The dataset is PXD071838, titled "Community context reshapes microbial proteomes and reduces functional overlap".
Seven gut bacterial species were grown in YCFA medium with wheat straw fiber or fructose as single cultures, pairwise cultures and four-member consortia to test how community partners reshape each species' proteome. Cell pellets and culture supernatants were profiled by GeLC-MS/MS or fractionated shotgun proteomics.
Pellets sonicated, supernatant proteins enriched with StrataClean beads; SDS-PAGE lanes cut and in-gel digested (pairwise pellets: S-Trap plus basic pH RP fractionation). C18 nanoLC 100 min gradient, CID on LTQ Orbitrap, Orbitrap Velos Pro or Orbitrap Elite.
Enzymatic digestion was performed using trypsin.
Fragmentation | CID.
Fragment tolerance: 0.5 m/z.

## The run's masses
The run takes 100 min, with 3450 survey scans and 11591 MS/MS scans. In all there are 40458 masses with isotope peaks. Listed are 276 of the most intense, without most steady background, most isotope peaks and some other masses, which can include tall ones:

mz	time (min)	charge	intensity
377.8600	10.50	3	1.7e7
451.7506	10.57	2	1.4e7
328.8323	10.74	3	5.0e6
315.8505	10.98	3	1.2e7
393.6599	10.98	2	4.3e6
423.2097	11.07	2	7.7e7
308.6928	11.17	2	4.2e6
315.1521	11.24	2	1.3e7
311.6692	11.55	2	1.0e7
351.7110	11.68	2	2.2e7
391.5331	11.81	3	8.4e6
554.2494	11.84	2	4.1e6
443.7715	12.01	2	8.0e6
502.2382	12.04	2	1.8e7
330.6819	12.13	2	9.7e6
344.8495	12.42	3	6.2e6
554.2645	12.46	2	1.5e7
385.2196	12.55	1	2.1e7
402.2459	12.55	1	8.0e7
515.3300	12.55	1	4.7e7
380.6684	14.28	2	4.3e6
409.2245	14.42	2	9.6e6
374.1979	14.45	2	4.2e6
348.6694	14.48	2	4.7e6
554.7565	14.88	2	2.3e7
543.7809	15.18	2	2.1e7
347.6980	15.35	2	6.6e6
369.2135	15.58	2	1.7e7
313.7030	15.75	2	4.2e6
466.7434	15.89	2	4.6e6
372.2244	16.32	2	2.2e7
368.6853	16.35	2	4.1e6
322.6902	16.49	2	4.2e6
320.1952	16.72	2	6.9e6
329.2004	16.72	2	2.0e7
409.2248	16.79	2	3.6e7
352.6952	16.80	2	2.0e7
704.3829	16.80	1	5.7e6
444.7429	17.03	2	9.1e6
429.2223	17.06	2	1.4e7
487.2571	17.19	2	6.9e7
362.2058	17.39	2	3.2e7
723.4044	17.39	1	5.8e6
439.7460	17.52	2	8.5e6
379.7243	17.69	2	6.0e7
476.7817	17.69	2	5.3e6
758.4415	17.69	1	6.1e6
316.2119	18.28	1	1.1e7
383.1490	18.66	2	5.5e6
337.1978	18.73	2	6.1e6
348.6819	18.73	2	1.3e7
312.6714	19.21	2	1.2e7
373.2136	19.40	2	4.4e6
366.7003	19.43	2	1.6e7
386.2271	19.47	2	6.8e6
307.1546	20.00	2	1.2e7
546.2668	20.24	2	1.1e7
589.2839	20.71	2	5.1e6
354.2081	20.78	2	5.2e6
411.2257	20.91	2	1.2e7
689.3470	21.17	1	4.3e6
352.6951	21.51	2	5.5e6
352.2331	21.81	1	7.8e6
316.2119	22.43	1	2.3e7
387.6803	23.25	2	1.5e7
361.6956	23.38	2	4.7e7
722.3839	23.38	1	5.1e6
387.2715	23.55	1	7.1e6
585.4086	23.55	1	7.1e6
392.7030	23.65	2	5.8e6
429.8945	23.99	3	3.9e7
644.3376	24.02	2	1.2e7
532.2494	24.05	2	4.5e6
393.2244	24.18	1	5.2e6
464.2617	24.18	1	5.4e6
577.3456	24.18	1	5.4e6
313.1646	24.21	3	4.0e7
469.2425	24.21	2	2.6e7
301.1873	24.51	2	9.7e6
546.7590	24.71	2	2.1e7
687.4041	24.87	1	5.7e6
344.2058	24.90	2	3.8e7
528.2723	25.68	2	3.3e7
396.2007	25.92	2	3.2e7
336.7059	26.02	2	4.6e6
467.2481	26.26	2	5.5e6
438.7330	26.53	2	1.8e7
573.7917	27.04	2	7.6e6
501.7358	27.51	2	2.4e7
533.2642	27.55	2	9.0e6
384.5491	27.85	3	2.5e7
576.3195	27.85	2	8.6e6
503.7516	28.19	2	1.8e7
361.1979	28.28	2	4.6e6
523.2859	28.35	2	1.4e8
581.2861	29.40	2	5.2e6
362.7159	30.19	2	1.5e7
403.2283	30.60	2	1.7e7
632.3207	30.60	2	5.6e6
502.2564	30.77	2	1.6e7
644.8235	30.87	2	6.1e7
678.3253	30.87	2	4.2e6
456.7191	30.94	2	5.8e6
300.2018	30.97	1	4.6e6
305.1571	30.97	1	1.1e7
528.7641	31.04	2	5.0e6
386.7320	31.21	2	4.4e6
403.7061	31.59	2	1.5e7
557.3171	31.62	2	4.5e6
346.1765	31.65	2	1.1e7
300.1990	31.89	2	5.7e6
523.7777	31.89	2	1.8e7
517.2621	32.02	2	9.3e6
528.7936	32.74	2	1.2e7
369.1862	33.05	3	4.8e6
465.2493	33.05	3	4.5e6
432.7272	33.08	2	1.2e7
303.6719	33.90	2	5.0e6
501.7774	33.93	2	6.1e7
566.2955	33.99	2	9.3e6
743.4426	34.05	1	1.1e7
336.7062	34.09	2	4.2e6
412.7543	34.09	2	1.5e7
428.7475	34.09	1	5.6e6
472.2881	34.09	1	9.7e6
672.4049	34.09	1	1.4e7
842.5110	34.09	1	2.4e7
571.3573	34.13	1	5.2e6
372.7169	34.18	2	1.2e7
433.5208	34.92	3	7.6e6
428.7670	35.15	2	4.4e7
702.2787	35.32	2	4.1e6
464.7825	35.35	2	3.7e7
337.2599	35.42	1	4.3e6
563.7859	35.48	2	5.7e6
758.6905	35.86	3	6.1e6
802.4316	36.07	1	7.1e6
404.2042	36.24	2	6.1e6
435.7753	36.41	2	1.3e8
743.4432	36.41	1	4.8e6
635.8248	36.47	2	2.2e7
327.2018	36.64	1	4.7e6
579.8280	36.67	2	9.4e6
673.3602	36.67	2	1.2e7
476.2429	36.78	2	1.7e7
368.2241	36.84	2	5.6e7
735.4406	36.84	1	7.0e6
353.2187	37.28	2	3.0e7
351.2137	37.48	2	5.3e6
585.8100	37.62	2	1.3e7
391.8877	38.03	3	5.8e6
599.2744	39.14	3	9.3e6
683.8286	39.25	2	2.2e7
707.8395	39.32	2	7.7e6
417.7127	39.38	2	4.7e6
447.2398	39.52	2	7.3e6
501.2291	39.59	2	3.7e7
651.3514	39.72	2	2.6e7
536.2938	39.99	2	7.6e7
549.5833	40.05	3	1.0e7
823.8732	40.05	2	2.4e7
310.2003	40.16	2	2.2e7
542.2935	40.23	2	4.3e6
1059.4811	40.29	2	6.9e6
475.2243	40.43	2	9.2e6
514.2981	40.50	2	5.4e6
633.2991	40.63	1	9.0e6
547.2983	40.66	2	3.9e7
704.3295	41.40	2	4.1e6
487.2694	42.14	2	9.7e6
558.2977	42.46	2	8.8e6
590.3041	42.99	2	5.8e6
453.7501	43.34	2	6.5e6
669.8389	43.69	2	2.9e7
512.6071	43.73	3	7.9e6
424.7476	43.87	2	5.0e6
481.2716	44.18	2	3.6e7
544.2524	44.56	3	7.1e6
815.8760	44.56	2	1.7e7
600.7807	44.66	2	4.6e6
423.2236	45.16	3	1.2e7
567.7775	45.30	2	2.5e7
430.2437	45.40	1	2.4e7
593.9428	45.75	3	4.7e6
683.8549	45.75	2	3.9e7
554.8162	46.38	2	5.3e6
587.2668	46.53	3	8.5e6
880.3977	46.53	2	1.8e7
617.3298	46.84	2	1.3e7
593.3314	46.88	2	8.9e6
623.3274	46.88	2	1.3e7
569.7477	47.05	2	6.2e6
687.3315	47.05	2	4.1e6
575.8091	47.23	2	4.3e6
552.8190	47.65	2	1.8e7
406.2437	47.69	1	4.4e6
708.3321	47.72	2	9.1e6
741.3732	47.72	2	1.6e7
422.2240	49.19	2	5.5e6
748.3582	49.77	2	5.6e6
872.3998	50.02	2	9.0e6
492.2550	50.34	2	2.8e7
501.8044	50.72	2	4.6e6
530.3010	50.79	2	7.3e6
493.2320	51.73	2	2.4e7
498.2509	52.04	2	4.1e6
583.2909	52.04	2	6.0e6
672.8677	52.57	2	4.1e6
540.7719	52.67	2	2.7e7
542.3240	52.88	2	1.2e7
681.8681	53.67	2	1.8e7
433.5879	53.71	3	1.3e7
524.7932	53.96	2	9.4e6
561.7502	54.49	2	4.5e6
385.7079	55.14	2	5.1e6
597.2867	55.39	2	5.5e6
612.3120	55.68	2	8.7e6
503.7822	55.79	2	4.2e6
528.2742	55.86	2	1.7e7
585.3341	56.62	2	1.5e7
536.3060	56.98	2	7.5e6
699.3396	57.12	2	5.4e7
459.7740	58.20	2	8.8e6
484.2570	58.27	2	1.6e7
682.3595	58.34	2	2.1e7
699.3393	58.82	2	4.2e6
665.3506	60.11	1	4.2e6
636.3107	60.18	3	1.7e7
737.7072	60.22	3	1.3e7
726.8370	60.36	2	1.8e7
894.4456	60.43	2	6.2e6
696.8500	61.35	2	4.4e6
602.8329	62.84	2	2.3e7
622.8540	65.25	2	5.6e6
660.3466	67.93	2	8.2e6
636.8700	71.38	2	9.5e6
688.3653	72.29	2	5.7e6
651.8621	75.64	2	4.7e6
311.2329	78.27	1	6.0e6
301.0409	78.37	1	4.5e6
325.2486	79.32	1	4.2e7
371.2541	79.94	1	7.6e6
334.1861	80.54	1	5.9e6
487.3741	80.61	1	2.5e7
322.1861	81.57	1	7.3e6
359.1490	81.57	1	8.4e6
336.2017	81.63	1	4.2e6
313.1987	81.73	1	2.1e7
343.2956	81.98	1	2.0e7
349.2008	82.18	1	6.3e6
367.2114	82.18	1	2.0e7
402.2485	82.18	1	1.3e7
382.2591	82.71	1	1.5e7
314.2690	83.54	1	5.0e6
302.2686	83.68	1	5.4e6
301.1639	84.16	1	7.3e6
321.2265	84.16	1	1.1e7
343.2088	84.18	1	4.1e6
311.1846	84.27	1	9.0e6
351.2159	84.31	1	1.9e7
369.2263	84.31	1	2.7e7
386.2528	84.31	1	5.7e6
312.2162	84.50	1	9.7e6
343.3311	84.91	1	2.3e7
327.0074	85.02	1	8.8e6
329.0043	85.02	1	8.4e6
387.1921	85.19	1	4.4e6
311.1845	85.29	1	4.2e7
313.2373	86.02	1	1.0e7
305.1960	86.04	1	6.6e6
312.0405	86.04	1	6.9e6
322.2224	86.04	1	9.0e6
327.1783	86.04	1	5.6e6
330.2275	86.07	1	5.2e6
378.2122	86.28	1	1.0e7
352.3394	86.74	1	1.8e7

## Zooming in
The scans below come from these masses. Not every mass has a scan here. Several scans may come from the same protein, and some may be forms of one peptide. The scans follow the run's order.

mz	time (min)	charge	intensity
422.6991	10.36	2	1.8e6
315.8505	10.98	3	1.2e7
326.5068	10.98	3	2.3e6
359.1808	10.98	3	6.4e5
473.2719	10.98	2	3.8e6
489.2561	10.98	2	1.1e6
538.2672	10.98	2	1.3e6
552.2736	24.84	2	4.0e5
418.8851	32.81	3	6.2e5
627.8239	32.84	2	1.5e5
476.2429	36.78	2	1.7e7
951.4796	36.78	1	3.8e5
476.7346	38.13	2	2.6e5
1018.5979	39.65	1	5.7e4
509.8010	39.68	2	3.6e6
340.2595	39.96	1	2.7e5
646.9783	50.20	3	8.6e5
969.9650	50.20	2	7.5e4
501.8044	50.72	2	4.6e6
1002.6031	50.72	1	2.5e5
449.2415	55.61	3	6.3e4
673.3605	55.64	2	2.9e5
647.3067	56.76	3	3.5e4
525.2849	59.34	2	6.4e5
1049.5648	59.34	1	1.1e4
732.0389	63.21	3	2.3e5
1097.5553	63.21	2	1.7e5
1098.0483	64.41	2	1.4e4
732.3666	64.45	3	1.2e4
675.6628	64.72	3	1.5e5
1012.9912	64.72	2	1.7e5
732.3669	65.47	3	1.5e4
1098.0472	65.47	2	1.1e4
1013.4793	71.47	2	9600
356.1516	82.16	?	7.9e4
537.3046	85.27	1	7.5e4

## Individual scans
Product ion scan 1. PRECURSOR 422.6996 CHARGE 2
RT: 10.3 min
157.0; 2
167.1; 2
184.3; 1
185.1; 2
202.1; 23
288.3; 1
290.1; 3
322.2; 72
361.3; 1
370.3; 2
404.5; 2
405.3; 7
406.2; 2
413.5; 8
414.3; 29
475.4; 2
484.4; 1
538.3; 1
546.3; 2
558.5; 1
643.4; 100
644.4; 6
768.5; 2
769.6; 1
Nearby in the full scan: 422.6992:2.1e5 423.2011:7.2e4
First choice: SNPANADR, very high, 99%
Protein: Pyruvate:ferredoxin oxidoreductase (SAMN02745229_01393, A0A1M5XY24, Butyrivibrio fibrisolvens)
Fragment annotation:
b2-17: 185.1
b2: 202.1
y2: 290.1
y6^2: 322.2
y3: 361.3
b4: 370.3
y4: 475.4
b6-17: 538.3
y6: 643.4
y6 13C: 644.4

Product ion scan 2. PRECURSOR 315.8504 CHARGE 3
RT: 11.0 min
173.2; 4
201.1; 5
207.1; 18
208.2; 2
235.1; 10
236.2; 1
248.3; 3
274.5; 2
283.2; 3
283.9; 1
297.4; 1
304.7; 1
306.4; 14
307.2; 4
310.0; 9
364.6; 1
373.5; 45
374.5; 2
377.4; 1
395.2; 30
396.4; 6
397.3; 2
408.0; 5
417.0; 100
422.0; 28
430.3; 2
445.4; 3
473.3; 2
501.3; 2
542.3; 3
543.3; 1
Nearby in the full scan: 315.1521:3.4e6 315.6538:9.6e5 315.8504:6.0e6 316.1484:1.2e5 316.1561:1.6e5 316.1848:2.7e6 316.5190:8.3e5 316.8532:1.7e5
First choice: LSDNAAVKK, very high, 98%
Protein: Pyruvate:ferredoxin oxidoreductase (SAMN02745229_01393, A0A1M5XY24, Butyrivibrio fibrisolvens)
Fragment annotation:
a2: 173.2
b2: 201.1
precursor-18^3: 310.0
y7^2: 373.5
y8^2: 417.0
b4: 430.3
y4: 445.4
b5: 501.3

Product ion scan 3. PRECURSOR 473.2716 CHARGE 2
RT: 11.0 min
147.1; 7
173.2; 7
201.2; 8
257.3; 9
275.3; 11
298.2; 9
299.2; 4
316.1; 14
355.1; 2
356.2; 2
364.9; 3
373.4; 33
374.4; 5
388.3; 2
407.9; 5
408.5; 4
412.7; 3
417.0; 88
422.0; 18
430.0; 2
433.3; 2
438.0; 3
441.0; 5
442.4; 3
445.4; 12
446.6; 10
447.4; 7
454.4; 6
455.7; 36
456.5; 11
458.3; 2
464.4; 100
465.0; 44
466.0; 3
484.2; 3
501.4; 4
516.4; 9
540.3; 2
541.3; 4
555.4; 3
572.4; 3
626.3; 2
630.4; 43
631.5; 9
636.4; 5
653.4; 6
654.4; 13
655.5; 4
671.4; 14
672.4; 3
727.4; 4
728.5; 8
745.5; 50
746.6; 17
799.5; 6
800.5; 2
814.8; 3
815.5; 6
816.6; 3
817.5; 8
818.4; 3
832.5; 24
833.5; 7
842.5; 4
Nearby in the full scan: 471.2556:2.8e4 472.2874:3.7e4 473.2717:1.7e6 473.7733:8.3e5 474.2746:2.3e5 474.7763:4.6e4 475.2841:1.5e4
The same neutral mass as scan 2, at another charge and at about the same time. The peaks in common include that scan's b2, b5, y4, y7^2 and y8^2.
First choice: LSDNAAVKK, very high, 99%
Protein: Pyruvate:ferredoxin oxidoreductase (SAMN02745229_01393, A0A1M5XY24, Butyrivibrio fibrisolvens)
Fragment annotation:
y1: 147.1
a2: 173.2
b2: 201.2
y2-18: 257.3
y2: 275.3
b3-18: 298.2
b3 or y6^2: 316.1
y7^2: 373.4
y8^2: 417.0
y4: 445.4
precursor-18^2: 464.4
b5-17: 484.2
b5: 501.4
y5: 516.4
b6-17: 555.4
b6: 572.4
y6: 630.4
y6 13C: 631.5
b7-18: 653.4
b7-17: 654.4
b7-17 13C: 655.5
b7: 671.4
b7 13C: 672.4
y7-18: 727.4
y7-17: 728.5
y7: 745.5
y7 13C: 746.6
b8: 799.5
b8 13C: 800.5
y8-17: 815.5
y8-17 13C: 816.6
y8: 832.5
y8 13C: 833.5

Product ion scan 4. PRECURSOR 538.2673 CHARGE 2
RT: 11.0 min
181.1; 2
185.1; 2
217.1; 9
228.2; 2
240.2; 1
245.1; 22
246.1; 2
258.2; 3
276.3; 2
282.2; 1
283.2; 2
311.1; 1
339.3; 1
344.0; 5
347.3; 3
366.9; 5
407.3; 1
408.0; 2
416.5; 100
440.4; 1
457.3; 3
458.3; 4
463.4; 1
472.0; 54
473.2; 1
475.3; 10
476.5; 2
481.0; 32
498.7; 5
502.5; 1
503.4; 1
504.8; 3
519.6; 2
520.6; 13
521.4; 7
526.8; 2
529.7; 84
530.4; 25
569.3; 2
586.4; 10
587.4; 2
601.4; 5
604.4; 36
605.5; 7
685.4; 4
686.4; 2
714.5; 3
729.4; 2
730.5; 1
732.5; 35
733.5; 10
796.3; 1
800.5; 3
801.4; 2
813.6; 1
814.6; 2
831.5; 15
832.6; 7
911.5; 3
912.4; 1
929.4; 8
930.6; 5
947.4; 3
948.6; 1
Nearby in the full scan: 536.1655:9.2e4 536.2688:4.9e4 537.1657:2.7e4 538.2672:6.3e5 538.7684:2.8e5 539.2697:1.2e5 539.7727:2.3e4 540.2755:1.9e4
First choice: DEVKEQAEK, very high, 99%
Protein: Pyruvate:ferredoxin oxidoreductase (SAMN02745229_01393, A0A1M5XY24, Butyrivibrio fibrisolvens)
Fragment annotation:
a2: 217.1
b2: 245.1
y2-18: 258.2
y3: 347.3
y6^2: 366.9
y7^2: 416.5
y4-18: 457.3
y4-17: 458.3
y8-18^2: 472.0
y4: 475.3
y4 13C: 476.5
y8^2: 481.0
precursor-18^2: 529.7
y5-18: 586.4
y5-18 13C: 587.4
b5: 601.4
y5: 604.4
y5 13C: 605.5
y6-18: 714.5
b6: 729.4
b6 13C: 730.5
y6: 732.5
y6 13C: 733.5
b7: 800.5
b7 13C: 801.4
y7: 831.5
y7 13C: 832.6
b8-18: 911.5
b8: 929.4
b8 13C: 930.6

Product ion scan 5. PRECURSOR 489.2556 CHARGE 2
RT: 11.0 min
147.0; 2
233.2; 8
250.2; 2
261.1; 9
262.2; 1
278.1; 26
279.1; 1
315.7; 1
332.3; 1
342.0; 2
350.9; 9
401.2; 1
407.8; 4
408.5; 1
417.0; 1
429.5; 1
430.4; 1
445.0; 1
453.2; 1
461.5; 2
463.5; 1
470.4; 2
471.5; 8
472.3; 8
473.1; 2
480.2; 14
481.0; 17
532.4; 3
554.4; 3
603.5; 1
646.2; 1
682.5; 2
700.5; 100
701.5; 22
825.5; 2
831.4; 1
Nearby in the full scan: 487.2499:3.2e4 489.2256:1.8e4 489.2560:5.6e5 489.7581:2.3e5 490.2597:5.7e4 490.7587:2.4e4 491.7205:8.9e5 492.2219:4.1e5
First choice: YNPAAEGKK, very high, 99%
Protein: Pyruvate:ferredoxin oxidoreductase (SAMN02745229_01393, A0A1M5XY24, Butyrivibrio fibrisolvens)
Fragment annotation:
y1: 147.0
b2-17: 261.1
b2: 278.1
y3: 332.3
y7^2: 350.9
precursor-18^2: 480.2
y5: 532.4
y7-18: 682.5
y7: 700.5
y7 13C: 701.5

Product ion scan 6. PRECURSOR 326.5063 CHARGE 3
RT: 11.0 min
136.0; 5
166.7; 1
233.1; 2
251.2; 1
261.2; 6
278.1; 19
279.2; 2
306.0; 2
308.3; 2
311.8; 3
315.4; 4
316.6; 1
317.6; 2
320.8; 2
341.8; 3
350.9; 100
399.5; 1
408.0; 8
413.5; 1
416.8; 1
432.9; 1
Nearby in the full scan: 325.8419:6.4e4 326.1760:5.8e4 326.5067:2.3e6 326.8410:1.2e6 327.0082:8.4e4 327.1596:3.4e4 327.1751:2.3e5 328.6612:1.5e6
First choice: YNPAAEGKK, high, 90%
Protein: Pyruvate:ferredoxin oxidoreductase (SAMN02745229_01393, A0A1M5XY24, Butyrivibrio fibrisolvens)
Fragment annotation:
b2-17: 261.2
b2: 278.1
precursor-18^3: 320.8
y7-18^2: 341.8
y7^2: 350.9
y8^2: 408.0

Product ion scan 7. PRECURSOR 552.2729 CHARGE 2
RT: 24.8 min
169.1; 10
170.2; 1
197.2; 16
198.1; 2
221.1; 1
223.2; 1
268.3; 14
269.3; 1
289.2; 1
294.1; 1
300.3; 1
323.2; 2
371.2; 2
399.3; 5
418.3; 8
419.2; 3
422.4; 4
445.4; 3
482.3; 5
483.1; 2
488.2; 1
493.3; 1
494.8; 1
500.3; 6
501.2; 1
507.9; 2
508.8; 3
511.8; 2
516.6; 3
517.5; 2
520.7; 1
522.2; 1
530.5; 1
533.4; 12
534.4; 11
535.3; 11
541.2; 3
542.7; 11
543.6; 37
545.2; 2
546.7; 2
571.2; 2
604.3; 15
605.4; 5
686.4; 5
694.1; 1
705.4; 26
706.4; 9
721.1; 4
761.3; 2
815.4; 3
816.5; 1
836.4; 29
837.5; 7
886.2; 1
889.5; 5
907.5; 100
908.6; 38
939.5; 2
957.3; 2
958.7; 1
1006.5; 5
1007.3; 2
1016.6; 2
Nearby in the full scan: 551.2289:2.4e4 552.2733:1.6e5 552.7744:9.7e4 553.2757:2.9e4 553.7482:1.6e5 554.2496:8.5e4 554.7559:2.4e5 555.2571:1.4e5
First choice: PVAMTADEAAK, very high, 99%
Protein: Pyruvate:ferredoxin oxidoreductase (SAMN02745229_01393, A0A1M5XY24, Butyrivibrio fibrisolvens)
Fragment annotation:
a2: 169.1
b2: 197.2
b3: 268.3
a4: 371.2
b4: 399.3
y4: 418.3
y4 13C: 419.2
b5-18: 482.3
b5: 500.3
b5 13C: 501.2
y5: 533.4
precursor-18^2: 543.6
b6: 571.2
y6: 604.3
y6 13C: 605.4
b7: 686.4
y7: 705.4
y7 13C: 706.4
b8: 815.4
b8 13C: 816.5
y8: 836.4
y8 13C: 837.5
y9-18: 889.5
y9: 907.5
y9 13C: 908.6
y10: 1006.5
y10 13C: 1007.3

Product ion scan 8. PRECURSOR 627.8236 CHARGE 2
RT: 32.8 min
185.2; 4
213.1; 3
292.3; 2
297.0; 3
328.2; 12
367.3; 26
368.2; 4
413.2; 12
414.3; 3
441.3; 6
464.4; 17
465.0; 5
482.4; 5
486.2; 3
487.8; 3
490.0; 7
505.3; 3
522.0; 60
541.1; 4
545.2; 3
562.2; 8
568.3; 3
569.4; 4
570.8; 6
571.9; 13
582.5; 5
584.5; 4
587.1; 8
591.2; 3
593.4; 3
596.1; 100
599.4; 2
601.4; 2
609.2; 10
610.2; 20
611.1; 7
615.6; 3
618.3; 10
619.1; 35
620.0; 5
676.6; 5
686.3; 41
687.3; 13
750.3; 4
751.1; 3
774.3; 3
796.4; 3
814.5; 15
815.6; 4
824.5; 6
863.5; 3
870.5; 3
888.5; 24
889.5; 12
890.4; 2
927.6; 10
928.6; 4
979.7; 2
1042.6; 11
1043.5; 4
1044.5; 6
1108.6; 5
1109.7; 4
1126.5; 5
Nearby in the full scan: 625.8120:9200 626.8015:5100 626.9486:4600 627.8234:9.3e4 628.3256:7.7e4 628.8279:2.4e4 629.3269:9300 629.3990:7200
First choice: LVDLKGM(ox)DGYK, very high, 99%
Protein: Pyruvate:ferredoxin oxidoreductase (SAMN02745229_01393, A0A1M5XY24, Butyrivibrio fibrisolvens)
Fragment annotation:
a2: 185.2
b2: 213.1
y2-18: 292.3
b3: 328.2
y3: 367.3
y3 13C: 368.2
b4: 441.3
y8^2 or y4-18: 464.4
y4: 482.4
y9^2: 522.0
b5: 569.4
precursor-18^2: 619.1
y6: 686.3
y6 13C: 687.3
y7-18: 796.4
y7: 814.5
y7 13C: 815.6
b8-18: 870.5
b8: 888.5
b8 13C: 889.5
y8: 927.6
y9: 1042.6
y9 13C: 1043.5
b10: 1108.6
b10 13C: 1109.7

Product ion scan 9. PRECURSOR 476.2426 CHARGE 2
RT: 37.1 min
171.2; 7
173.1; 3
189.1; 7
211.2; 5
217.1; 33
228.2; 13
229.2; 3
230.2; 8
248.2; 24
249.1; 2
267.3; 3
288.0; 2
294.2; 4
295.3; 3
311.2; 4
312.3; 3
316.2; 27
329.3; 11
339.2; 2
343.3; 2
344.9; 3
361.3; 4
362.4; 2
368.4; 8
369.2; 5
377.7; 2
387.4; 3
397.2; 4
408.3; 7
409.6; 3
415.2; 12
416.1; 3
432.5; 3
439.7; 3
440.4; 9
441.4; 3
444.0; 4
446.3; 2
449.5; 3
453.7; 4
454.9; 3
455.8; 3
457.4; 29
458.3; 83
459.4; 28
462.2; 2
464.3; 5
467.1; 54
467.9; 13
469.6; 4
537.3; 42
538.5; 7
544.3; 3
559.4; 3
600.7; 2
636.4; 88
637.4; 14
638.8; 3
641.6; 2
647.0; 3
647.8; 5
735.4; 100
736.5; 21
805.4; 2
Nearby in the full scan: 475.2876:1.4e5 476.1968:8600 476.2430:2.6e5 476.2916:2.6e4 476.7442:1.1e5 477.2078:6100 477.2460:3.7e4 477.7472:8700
First choice: TDVVENFK, very high, 99%
Protein: Pyruvate:ferredoxin oxidoreductase (SAMN02745229_01393, A0A1M5XY24, Butyrivibrio fibrisolvens)
Fragment annotation:
a2: 189.1
b2: 217.1
y2: 294.2
b3: 316.2
b4-18: 397.2
y3: 408.3
b4: 415.2
b4 13C: 416.1
precursor-18^2: 467.1
y4: 537.3
y4 13C: 538.5
b5: 544.3
y5: 636.4
y5 13C: 637.4
y6: 735.4
y6 13C: 736.5
b7: 805.4

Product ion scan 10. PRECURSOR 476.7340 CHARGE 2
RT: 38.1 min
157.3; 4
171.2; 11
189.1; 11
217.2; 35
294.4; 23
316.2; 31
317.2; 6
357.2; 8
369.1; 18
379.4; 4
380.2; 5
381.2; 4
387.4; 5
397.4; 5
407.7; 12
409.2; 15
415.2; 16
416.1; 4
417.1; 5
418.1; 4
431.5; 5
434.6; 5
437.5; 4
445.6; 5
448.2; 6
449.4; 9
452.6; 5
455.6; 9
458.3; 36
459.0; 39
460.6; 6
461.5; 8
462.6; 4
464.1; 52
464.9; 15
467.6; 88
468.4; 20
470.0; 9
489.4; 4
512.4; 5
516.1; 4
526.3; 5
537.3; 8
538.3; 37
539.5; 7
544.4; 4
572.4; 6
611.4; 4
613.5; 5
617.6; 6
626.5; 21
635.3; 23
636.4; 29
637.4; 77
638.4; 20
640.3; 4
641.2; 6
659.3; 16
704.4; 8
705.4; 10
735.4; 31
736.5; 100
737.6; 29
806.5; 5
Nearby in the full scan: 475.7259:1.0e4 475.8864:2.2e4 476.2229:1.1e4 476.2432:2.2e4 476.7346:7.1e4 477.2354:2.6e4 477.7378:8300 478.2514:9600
Compared with scan 9, the neutral mass is about 0.98 Da heavier. The peaks in common include that scan's b2, b3, b4, b5 and y2.
First choice: TDVVEN(deam)FK, very high, 99%
Protein: Pyruvate:ferredoxin oxidoreductase (SAMN02745229_01393, A0A1M5XY24, Butyrivibrio fibrisolvens)
Fragment annotation:
a2: 189.1
b2: 217.2
y2: 294.4
b3: 316.2
b4-18: 397.4
y3: 409.2
b4: 415.2
b4 13C: 416.1
precursor-18^2: 467.6
b5-18: 526.3
y4: 538.3
y4 13C: 539.5
b5: 544.4
y5: 637.4
y5 13C: 638.4
b6-18: 641.2
b6: 659.3
y6: 736.5
y6 13C: 737.6
b7: 806.5

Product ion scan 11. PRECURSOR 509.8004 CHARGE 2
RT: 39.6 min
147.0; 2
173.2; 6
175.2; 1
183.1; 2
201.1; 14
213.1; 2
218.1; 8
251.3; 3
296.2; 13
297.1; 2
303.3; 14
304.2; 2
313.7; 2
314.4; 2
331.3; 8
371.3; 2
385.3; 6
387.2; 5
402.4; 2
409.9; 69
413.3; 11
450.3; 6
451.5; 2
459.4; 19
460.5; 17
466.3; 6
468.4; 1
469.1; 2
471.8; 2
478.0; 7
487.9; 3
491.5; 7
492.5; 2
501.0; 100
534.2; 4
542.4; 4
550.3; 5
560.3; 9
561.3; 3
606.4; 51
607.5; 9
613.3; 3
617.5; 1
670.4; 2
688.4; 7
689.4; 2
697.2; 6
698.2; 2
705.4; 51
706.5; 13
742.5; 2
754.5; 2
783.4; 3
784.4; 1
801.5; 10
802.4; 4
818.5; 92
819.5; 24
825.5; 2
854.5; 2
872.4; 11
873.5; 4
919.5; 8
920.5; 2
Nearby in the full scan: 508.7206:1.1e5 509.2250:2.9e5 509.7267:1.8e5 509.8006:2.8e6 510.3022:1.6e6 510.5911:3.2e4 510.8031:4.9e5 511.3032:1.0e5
First choice: VTLVM(ox)GALAK, very high, 99%
Protein: Pyruvate:ferredoxin oxidoreductase (SAMN02745229_01393, A0A1M5XY24, Butyrivibrio fibrisolvens)
Fragment annotation:
a2: 173.2
b2-18: 183.1
b2: 201.1
y2: 218.1
b3-18: 296.2
y3: 331.3
y8^2: 409.9
b4: 413.3
y5: 459.4
precursor-18^2: 501.0
b5-18: 542.4
b5: 560.3
b5 13C: 561.3
y6: 606.4
y6 13C: 607.5
b7-18: 670.4
y7: 705.4
y7 13C: 706.5
b8-18: 783.4
b8-18 13C: 784.4
b8: 801.5
b8 13C: 802.4
y8: 818.5
y8 13C: 819.5
b9-18: 854.5
b9: 872.4
b9 13C: 873.5
y9: 919.5
y9 13C: 920.5

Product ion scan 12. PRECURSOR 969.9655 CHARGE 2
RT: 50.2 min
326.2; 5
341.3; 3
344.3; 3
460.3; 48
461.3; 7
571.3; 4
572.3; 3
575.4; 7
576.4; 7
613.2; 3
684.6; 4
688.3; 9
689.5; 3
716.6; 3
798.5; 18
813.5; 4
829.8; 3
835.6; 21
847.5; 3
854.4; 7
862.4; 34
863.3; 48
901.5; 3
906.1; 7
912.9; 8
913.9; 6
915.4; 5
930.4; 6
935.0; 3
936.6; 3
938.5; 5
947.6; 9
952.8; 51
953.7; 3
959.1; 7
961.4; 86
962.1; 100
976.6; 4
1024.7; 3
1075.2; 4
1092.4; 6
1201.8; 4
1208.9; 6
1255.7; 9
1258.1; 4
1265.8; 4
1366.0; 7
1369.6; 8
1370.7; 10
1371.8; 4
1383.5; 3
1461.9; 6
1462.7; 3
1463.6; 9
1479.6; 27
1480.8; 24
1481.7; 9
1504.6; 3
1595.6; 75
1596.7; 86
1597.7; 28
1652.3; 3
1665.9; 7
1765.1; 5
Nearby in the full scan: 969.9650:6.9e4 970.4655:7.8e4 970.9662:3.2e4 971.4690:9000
First choice: NTKPENYQEFLDGEVR, very high, 99%
Protein: Pyruvate:ferredoxin oxidoreductase (SAMN02745229_01393, A0A1M5XY24, Butyrivibrio fibrisolvens)
Fragment annotation:
b3-18: 326.2
b3: 344.3
y4: 460.3
y4 13C: 461.3
y5: 575.4
y6: 688.3
y13^2: 798.5
y7: 835.6
b7: 847.5
y14^2: 862.4
y15^2: 912.9
y8-17 or a8: 947.6
y9: 1092.4
y10: 1255.7
y11: 1369.6
b12: 1479.6
b12 13C: 1480.8
y13: 1595.6
y13 13C: 1596.7
b14: 1665.9

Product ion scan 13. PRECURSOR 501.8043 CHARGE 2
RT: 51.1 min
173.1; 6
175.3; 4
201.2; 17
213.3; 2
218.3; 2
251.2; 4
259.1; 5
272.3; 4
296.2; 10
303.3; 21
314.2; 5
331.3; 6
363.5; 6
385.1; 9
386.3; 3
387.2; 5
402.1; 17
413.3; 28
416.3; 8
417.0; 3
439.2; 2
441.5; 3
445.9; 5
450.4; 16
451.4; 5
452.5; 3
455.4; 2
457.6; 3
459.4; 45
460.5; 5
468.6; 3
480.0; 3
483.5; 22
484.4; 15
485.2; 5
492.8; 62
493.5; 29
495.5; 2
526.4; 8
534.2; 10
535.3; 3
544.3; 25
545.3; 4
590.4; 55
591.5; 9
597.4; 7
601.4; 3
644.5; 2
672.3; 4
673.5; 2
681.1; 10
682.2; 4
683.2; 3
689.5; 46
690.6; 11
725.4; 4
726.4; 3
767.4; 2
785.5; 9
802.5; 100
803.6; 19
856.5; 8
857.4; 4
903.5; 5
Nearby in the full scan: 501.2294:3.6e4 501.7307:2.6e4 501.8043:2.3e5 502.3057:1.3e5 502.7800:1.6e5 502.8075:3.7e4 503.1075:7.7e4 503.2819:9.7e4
Compared with scan 11, the neutral mass is about 15.99 Da lighter. The peaks in common include that scan's b2, b4, y2, y3 and y5. Shifted by that mass: that scan's b5 to 544.3, b8 to 785.5, b9 to 856.5, y6 to 590.4, y7 to 689.5.
First choice: VTLVMGALAK, very high, 99%
Protein: Pyruvate:ferredoxin oxidoreductase (SAMN02745229_01393, A0A1M5XY24, Butyrivibrio fibrisolvens)
Fragment annotation:
a2: 173.1
b2: 201.2
y2: 218.3
b3-18: 296.2
y3: 331.3
b4: 413.3
y5: 459.4
y5 13C: 460.5
precursor-18^2: 492.8
b5-18: 526.4
b5: 544.3
b5 13C: 545.3
y6: 590.4
y6 13C: 591.5
b6: 601.4
y7: 689.5
y7 13C: 690.6
b8-18: 767.4
b8: 785.5
y8: 802.5
y8 13C: 803.6
b9: 856.5
b9 13C: 857.4
y9: 903.5

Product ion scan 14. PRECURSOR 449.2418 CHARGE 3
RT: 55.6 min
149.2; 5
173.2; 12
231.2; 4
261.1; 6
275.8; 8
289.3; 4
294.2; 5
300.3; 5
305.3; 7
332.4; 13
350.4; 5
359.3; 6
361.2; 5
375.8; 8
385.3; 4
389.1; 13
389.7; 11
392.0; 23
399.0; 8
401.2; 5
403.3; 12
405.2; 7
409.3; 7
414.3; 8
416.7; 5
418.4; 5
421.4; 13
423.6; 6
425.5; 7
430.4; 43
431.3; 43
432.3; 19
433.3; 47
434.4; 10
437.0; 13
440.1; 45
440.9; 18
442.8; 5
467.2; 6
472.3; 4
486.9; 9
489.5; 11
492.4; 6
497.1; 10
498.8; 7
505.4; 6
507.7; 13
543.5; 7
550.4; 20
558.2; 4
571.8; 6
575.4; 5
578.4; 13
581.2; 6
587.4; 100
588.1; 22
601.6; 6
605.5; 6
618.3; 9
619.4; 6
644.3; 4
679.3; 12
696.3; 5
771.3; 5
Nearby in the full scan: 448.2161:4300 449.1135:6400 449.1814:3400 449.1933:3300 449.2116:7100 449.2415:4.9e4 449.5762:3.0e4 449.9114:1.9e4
First choice: ATPVGAVAQ(deam)FAAGGK, very high, 99%
Protein: Pyruvate:ferredoxin oxidoreductase (SAMN02745229_01393, A0A1M5XY24, Butyrivibrio fibrisolvens)
Fragment annotation:
b2: 173.2
y4: 332.4
y8^2: 375.8
y5-18: 385.3
y5: 403.3
y9^2: 425.5
y11^2: 489.5
b11^2: 507.7
y6: 550.4
b7-18 or y13-18^2: 578.4
y13^2: 587.4
y7: 679.3

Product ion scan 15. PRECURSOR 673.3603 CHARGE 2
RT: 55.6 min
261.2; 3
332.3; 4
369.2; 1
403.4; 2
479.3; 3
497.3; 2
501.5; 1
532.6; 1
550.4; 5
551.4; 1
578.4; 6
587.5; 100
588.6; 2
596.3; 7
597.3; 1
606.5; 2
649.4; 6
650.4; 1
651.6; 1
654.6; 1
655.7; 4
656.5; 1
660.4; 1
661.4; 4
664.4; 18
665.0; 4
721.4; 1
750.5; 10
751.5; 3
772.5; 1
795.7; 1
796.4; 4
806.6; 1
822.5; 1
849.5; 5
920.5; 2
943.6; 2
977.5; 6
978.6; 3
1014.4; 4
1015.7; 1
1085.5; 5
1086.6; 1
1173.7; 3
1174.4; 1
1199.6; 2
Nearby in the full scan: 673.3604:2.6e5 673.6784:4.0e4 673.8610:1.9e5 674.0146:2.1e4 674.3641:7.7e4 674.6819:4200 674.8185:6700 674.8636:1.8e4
The same neutral mass as scan 14, at another charge and at about the same time. Recurring here: that scan's y4, y5, y6 and y13^2.
First choice: ATPVGAVAQ(deam)FAAGGK, high, 95%
Protein: Pyruvate:ferredoxin oxidoreductase (SAMN02745229_01393, A0A1M5XY24, Butyrivibrio fibrisolvens)
Fragment annotation:
y3: 261.2
y4: 332.3
y5: 403.4
b6-18: 479.3
b6: 497.3
y6: 550.4
y6 13C: 551.4
b7-18: 578.4
y13^2: 587.5
b7: 596.3
b7 13C: 597.3
b8-18: 649.4
b8-18 13C: 650.4
y7-18: 661.4
precursor-18^2: 664.4
y8: 750.5
y8 13C: 751.5
b9: 796.4
y9: 849.5
y10: 920.5
b10: 943.6
y11: 977.5
y11 13C: 978.6
b11: 1014.4
b12: 1085.5
b12 13C: 1086.6
y13: 1173.7

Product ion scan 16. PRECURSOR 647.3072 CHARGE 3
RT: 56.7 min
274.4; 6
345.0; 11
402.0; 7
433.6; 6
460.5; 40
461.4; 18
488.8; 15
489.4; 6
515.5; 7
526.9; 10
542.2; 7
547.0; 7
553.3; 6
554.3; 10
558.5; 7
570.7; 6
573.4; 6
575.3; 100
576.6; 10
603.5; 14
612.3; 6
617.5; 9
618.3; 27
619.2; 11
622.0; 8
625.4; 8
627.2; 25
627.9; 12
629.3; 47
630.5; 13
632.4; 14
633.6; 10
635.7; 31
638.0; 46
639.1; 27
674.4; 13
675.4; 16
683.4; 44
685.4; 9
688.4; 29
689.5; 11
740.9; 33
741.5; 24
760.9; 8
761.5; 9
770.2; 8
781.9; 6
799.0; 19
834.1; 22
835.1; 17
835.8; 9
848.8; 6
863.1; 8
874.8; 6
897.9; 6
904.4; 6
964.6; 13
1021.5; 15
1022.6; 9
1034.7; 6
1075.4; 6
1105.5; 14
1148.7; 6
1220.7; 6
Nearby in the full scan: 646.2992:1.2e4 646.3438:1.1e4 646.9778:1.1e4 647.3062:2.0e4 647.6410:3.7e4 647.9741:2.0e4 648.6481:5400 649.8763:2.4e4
Compared with scan 12, this peptide measures about 0.98 Da heavier. Shared peaks include that scan's y4, y5, y6 and y13^2.
First choice: NTKPEN(deam)YQEFLDGEVR, high, 85% / N(deam)TKPENYQEFLDGEVR, very low, 5%
Protein: Pyruvate:ferredoxin oxidoreductase (SAMN02745229_01393, A0A1M5XY24, Butyrivibrio fibrisolvens)
Fragment annotation under the best match:
y6^2: 345.0
y4: 460.5
b8^2: 488.8
y9^2: 547.0
y5: 575.3
b10^2: 627.2
b11-18^2: 674.4
b11^2: 683.4
b6: 685.4
y6: 688.4
y6 13C: 689.5
b12^2: 740.9
y13^2: 799.0
b14^2: 834.1
y14^2: 863.1
y8: 964.6
b9: 1105.5

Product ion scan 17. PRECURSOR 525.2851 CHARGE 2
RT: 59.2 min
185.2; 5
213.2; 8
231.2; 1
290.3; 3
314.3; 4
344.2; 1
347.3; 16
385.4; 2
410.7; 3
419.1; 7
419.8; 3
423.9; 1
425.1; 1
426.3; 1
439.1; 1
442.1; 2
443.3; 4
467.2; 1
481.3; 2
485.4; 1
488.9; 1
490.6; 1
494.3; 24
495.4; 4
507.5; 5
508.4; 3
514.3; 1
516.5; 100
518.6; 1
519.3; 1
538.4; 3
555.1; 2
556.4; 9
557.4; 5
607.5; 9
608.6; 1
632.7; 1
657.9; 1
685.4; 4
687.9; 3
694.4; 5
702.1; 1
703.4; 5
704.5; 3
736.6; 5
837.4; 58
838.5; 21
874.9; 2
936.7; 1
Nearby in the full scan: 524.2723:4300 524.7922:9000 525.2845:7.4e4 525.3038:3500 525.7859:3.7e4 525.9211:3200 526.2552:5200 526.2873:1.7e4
First choice: LVTQ(deam)LFGDR, very high, 99%
Protein: Pyruvate:ferredoxin oxidoreductase (SAMN02745229_01393, A0A1M5XY24, Butyrivibrio fibrisolvens)
Fragment annotation:
a2: 185.2
b2: 213.2
y2: 290.3
b3: 314.3
y3: 347.3
b4: 443.3
y4: 494.3
y4 13C: 495.4
precursor-18^2: 516.5
b5-18: 538.4
b5: 556.4
y5: 607.5
y5 13C: 608.6
b6-18: 685.4
b6: 703.4
b6 13C: 704.5
y7: 837.4
y7 13C: 838.5

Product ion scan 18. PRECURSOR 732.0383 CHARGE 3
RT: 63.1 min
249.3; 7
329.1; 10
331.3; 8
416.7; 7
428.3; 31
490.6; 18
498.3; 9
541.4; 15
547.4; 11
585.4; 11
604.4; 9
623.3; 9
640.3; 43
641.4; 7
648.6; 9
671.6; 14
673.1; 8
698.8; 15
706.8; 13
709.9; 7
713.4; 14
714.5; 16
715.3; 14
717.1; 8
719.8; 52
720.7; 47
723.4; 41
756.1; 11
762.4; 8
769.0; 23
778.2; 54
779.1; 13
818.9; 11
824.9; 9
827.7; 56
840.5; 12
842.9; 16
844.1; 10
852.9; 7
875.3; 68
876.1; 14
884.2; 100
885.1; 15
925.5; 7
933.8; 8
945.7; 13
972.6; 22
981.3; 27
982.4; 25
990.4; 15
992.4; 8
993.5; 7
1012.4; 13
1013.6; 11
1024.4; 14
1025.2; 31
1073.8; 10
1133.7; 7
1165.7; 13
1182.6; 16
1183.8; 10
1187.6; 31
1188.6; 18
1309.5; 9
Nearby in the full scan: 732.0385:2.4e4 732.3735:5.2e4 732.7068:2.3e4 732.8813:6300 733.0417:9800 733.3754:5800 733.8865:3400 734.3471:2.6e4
First choice: DVNVLVVNTEVYSNTGGQASK, very high, 99%
Protein: Pyruvate:ferredoxin oxidoreductase (SAMN02745229_01393, A0A1M5XY24, Butyrivibrio fibrisolvens)
Fragment annotation:
b3: 329.1
b4: 428.3
b5: 541.4
y6: 547.4
b6: 640.3
b6 13C: 641.4
y7: 648.6
y13^2: 671.6
b13^2: 717.1
y8: 762.4
y15-18^2: 769.0
y15^2: 778.2
b15^2: 824.9
y16^2: 827.7
b16^2: 852.9
y17^2: 884.2
y18^2: 933.8
b18^2: 945.7
b19^2: 981.3
y19^2: 990.4
y10: 1012.4
y10 13C: 1013.6
b11: 1182.6

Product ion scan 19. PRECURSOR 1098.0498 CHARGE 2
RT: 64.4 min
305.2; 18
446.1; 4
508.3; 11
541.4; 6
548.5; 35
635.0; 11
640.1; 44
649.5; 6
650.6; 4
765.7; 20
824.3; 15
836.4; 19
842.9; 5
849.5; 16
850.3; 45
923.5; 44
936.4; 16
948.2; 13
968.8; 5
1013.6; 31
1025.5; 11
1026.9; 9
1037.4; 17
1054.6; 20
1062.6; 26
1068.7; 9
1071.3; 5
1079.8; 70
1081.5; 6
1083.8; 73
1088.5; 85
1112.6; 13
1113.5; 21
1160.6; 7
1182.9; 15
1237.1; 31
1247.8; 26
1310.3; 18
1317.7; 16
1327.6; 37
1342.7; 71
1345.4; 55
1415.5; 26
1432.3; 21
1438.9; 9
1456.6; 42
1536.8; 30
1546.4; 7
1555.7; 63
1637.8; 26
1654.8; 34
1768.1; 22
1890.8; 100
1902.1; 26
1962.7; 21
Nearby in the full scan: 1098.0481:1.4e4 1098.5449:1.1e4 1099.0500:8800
First choice: DVNVLVVNTEVYSNTGGQ(deam)ASK, high, 90%
Protein: Pyruvate:ferredoxin oxidoreductase (SAMN02745229_01393, A0A1M5XY24, Butyrivibrio fibrisolvens)
Fragment annotation:
y3: 305.2
b5: 541.4
y6: 548.5
b6: 640.1
y7: 649.5
b8-17: 836.4
y9: 850.3
b9-18: 936.4
y10: 1013.6
b10: 1083.8
precursor-18^2: 1088.5
y11: 1112.6
a12: 1317.7
b12-18: 1327.6
y13: 1342.7
y14: 1456.6
y15: 1555.7
y16-17: 1637.8
y16: 1654.8
y17: 1768.1
b18: 1890.8

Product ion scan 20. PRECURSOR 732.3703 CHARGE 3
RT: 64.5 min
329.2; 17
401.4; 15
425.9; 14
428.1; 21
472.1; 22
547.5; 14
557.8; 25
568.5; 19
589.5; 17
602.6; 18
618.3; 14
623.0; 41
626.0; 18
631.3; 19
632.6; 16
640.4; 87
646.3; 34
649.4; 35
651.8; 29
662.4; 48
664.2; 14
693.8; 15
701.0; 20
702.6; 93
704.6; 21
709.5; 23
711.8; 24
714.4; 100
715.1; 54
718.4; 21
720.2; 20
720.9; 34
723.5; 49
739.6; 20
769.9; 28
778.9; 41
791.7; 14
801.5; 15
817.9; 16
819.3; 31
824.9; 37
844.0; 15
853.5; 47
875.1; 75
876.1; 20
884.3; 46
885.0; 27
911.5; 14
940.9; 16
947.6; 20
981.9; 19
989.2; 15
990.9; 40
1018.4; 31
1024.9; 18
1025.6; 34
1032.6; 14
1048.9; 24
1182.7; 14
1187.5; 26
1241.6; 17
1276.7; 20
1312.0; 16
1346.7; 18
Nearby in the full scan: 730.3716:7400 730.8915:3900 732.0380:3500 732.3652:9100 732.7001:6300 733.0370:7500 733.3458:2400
Compared with scan 18, the neutral mass is about 1.00 Da heavier. Shared peaks include that scan's b3, b4, b6, b11, b15^2, y17^2 and y19^2.
First choice: DVNVLVVNTEVYSN(deam)TGGQASK, low, 55% / DVNVLVVNTEVYSNTGGQ(deam)ASK, very low, 15% / DVNVLVVN(deam)TEVYSNTGGQASK, very low, 10% / DVNVLVVNTEVYSNTGGQASK selected as M+1, very low, 5%
Protein: Pyruvate:ferredoxin oxidoreductase (SAMN02745229_01393, A0A1M5XY24, Butyrivibrio fibrisolvens)
Fragment annotation under the best match:
b3: 329.2
y9^2: 425.9
b4: 428.1
y7-17: 631.3
b6: 640.4
b7: 739.6
b15^2: 824.9
b8 or b16^2: 853.5
y17^2: 884.3
b19^2 or y19-18^2: 981.9
y19^2: 990.9
b20^2: 1024.9
b11: 1182.7
y12: 1241.6

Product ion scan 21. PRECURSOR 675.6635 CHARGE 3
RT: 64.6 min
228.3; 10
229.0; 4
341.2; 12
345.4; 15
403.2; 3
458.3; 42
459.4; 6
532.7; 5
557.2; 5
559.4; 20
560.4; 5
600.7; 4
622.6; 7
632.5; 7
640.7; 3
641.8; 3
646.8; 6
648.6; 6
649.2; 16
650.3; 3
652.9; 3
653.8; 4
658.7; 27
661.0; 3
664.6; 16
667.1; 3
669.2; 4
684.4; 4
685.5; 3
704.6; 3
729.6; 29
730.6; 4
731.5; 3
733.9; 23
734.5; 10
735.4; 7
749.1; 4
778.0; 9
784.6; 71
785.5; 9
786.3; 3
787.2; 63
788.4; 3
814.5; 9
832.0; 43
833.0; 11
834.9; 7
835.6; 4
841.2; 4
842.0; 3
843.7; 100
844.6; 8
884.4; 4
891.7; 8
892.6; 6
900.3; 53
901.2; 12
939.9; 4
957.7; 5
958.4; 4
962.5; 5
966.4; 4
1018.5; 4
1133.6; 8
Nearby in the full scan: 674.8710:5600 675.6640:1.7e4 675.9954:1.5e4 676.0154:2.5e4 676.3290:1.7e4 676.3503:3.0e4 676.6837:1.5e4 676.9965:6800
First choice: NQWQQEGFDYAVTLPTK, very high, 99%
Protein: Pyruvate:ferredoxin oxidoreductase (SAMN02745229_01393, A0A1M5XY24, Butyrivibrio fibrisolvens)
Fragment annotation:
y3: 345.4
y4: 458.3
y4 13C: 459.4
b4: 557.2
y5: 559.4
y5 13C: 560.4
b10^2: 649.2
y6: 658.7
b11^2: 684.4
y7: 729.6
y7 13C: 730.6
b12^2: 733.9
b13^2: 784.6
b6: 814.5
b14-18^2: 832.0
b14^2: 841.2
b8: 1018.5
b9: 1133.6

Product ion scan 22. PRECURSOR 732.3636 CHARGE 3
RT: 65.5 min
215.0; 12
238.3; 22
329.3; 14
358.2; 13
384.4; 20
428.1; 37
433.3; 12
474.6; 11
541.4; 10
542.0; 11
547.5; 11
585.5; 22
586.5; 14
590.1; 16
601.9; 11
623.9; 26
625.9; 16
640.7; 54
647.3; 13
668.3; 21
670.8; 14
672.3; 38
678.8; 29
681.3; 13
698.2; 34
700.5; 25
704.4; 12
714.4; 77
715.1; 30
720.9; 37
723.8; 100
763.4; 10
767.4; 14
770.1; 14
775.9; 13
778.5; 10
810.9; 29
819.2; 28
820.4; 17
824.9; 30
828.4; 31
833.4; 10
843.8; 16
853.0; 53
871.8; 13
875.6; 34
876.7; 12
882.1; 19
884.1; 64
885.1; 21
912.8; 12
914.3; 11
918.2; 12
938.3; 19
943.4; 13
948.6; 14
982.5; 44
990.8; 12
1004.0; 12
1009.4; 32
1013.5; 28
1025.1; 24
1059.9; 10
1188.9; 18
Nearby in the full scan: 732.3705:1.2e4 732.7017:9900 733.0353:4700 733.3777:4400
Relative to scan 18, this peptide measures about 0.98 Da heavier. Recurring here: that scan's b4, b5, b15^2, y15^2 and y17^2.
First choice: DVNVLVVNTEVYSN(deam)TGGQASK, high, 95%
Protein: Pyruvate:ferredoxin oxidoreductase (SAMN02745229_01393, A0A1M5XY24, Butyrivibrio fibrisolvens)
Fragment annotation:
b2: 215.0
b4: 428.1
y4: 433.3
b5: 541.4
y8: 763.4
y15^2: 778.5
b15^2: 824.9
y16^2: 828.4
y17-18^2: 875.6
b17^2: 882.1
y17^2: 884.1
y10: 1013.5
b20^2: 1025.1

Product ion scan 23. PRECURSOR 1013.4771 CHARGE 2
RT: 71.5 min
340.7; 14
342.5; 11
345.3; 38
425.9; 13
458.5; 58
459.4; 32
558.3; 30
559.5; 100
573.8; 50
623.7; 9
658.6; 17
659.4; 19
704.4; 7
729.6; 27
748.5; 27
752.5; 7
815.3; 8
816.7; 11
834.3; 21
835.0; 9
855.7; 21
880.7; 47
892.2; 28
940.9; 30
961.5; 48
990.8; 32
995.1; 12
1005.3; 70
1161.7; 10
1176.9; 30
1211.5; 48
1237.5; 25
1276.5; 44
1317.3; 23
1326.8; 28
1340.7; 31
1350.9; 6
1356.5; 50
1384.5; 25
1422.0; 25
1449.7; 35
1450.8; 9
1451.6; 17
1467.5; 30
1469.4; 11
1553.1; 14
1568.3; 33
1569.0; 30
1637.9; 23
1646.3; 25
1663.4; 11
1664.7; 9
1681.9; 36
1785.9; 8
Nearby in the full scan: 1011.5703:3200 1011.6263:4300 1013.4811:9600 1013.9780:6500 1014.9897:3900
First choice: N(deam)QWQQEGFDYAVTLPTK, low, 40% / NQ(deam)WQQEGFDYAVTLPTK, very low, 30% / NQWQ(deam)QEGFDYAVTLPTK, very low, 20% / NQWQQ(deam)EGFDYAVTLPTK, very low, 5%
Protein: Pyruvate:ferredoxin oxidoreductase (SAMN02745229_01393, A0A1M5XY24, Butyrivibrio fibrisolvens)
Fragment annotation under the best match:
y3: 345.3
y4: 458.5
b4: 558.3
y5: 559.5
y6: 658.6
y7: 729.6
b6: 815.3
y15^2: 892.2
y11: 1211.5
y12: 1340.7
b11-18: 1350.9
b12-18: 1449.7
b12-18 13C: 1450.8
b12: 1467.5
b13: 1569.0
b14-17: 1664.7
b14: 1681.9

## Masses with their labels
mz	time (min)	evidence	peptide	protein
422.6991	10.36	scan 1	SNPANADR	Pyruvate:ferredoxin oxidoreductase (A0A1M5XY24)
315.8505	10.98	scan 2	LSDNAAVKK	Pyruvate:ferredoxin oxidoreductase (A0A1M5XY24)
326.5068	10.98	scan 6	YNPAAEGKK	Pyruvate:ferredoxin oxidoreductase (A0A1M5XY24)
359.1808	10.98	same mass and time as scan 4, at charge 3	DEVKEQAEK	Pyruvate:ferredoxin oxidoreductase (A0A1M5XY24)
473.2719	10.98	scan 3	LSDNAAVKK	Pyruvate:ferredoxin oxidoreductase (A0A1M5XY24)
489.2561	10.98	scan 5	YNPAAEGKK	Pyruvate:ferredoxin oxidoreductase (A0A1M5XY24)
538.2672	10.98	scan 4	DEVKEQAEK	Pyruvate:ferredoxin oxidoreductase (A0A1M5XY24)
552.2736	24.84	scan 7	PVAMTADEAAK	Pyruvate:ferredoxin oxidoreductase (A0A1M5XY24)
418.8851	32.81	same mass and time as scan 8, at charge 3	LVDLKGM(ox)DGYK	Pyruvate:ferredoxin oxidoreductase (A0A1M5XY24)
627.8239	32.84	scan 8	LVDLKGM(ox)DGYK	Pyruvate:ferredoxin oxidoreductase (A0A1M5XY24)
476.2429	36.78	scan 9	TDVVENFK	Pyruvate:ferredoxin oxidoreductase (A0A1M5XY24)
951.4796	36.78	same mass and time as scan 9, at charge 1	TDVVENFK	Pyruvate:ferredoxin oxidoreductase (A0A1M5XY24)
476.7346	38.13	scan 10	TDVVEN(deam)FK	Pyruvate:ferredoxin oxidoreductase (A0A1M5XY24)
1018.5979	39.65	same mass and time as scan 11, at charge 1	VTLVM(ox)GALAK	Pyruvate:ferredoxin oxidoreductase (A0A1M5XY24)
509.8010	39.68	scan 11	VTLVM(ox)GALAK	Pyruvate:ferredoxin oxidoreductase (A0A1M5XY24)
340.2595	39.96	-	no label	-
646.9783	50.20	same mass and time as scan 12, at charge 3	NTKPENYQEFLDGEVR	Pyruvate:ferredoxin oxidoreductase (A0A1M5XY24)
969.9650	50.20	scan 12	NTKPENYQEFLDGEVR	Pyruvate:ferredoxin oxidoreductase (A0A1M5XY24)
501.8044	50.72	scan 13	VTLVMGALAK	Pyruvate:ferredoxin oxidoreductase (A0A1M5XY24)
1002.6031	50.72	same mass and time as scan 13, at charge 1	VTLVMGALAK	Pyruvate:ferredoxin oxidoreductase (A0A1M5XY24)
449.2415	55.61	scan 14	ATPVGAVAQ(deam)FAAGGK	Pyruvate:ferredoxin oxidoreductase (A0A1M5XY24)
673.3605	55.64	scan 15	ATPVGAVAQ(deam)FAAGGK	Pyruvate:ferredoxin oxidoreductase (A0A1M5XY24)
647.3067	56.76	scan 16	NTKPEN(deam)YQEFLDGEVR (site uncertain)	Pyruvate:ferredoxin oxidoreductase (A0A1M5XY24)
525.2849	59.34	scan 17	LVTQ(deam)LFGDR	Pyruvate:ferredoxin oxidoreductase (A0A1M5XY24)
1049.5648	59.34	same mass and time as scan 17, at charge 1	LVTQ(deam)LFGDR	Pyruvate:ferredoxin oxidoreductase (A0A1M5XY24)
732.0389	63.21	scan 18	DVNVLVVNTEVYSNTGGQASK	Pyruvate:ferredoxin oxidoreductase (A0A1M5XY24)
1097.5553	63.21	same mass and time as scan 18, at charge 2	DVNVLVVNTEVYSNTGGQASK	Pyruvate:ferredoxin oxidoreductase (A0A1M5XY24)
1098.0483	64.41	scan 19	DVNVLVVNTEVYSNTGGQ(deam)ASK	Pyruvate:ferredoxin oxidoreductase (A0A1M5XY24)
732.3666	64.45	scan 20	DVNVLVVNTEVYSN(deam)TGGQASK (modification uncertain)	Pyruvate:ferredoxin oxidoreductase (A0A1M5XY24)
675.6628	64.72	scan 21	NQWQQEGFDYAVTLPTK	Pyruvate:ferredoxin oxidoreductase (A0A1M5XY24)
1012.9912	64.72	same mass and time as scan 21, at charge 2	NQWQQEGFDYAVTLPTK	Pyruvate:ferredoxin oxidoreductase (A0A1M5XY24)
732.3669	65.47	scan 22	DVNVLVVNTEVYSN(deam)TGGQASK	Pyruvate:ferredoxin oxidoreductase (A0A1M5XY24)
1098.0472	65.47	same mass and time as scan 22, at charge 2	DVNVLVVNTEVYSN(deam)TGGQASK	Pyruvate:ferredoxin oxidoreductase (A0A1M5XY24)
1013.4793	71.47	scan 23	N(deam)QWQQEGFDYAVTLPTK (site uncertain)	Pyruvate:ferredoxin oxidoreductase (A0A1M5XY24)
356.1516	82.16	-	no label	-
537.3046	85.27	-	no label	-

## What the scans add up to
- Scans 1, 2, 3, 4, 5, 6, 7, 8, 9, 10, 11, 12, 13, 14, 15, 16, 17, 18, 19, 20, 21, 22 and 23: 13 peptides of Pyruvate:ferredoxin oxidoreductase (SAMN02745229_01393, A0A1M5XY24, Butyrivibrio fibrisolvens). These scans cover residues 713-723, 730-740, 768-802, 833-841, 898-915, 986-1021, 1106-1114, 1121-1136 and 1143-1150 of its 1177 residues.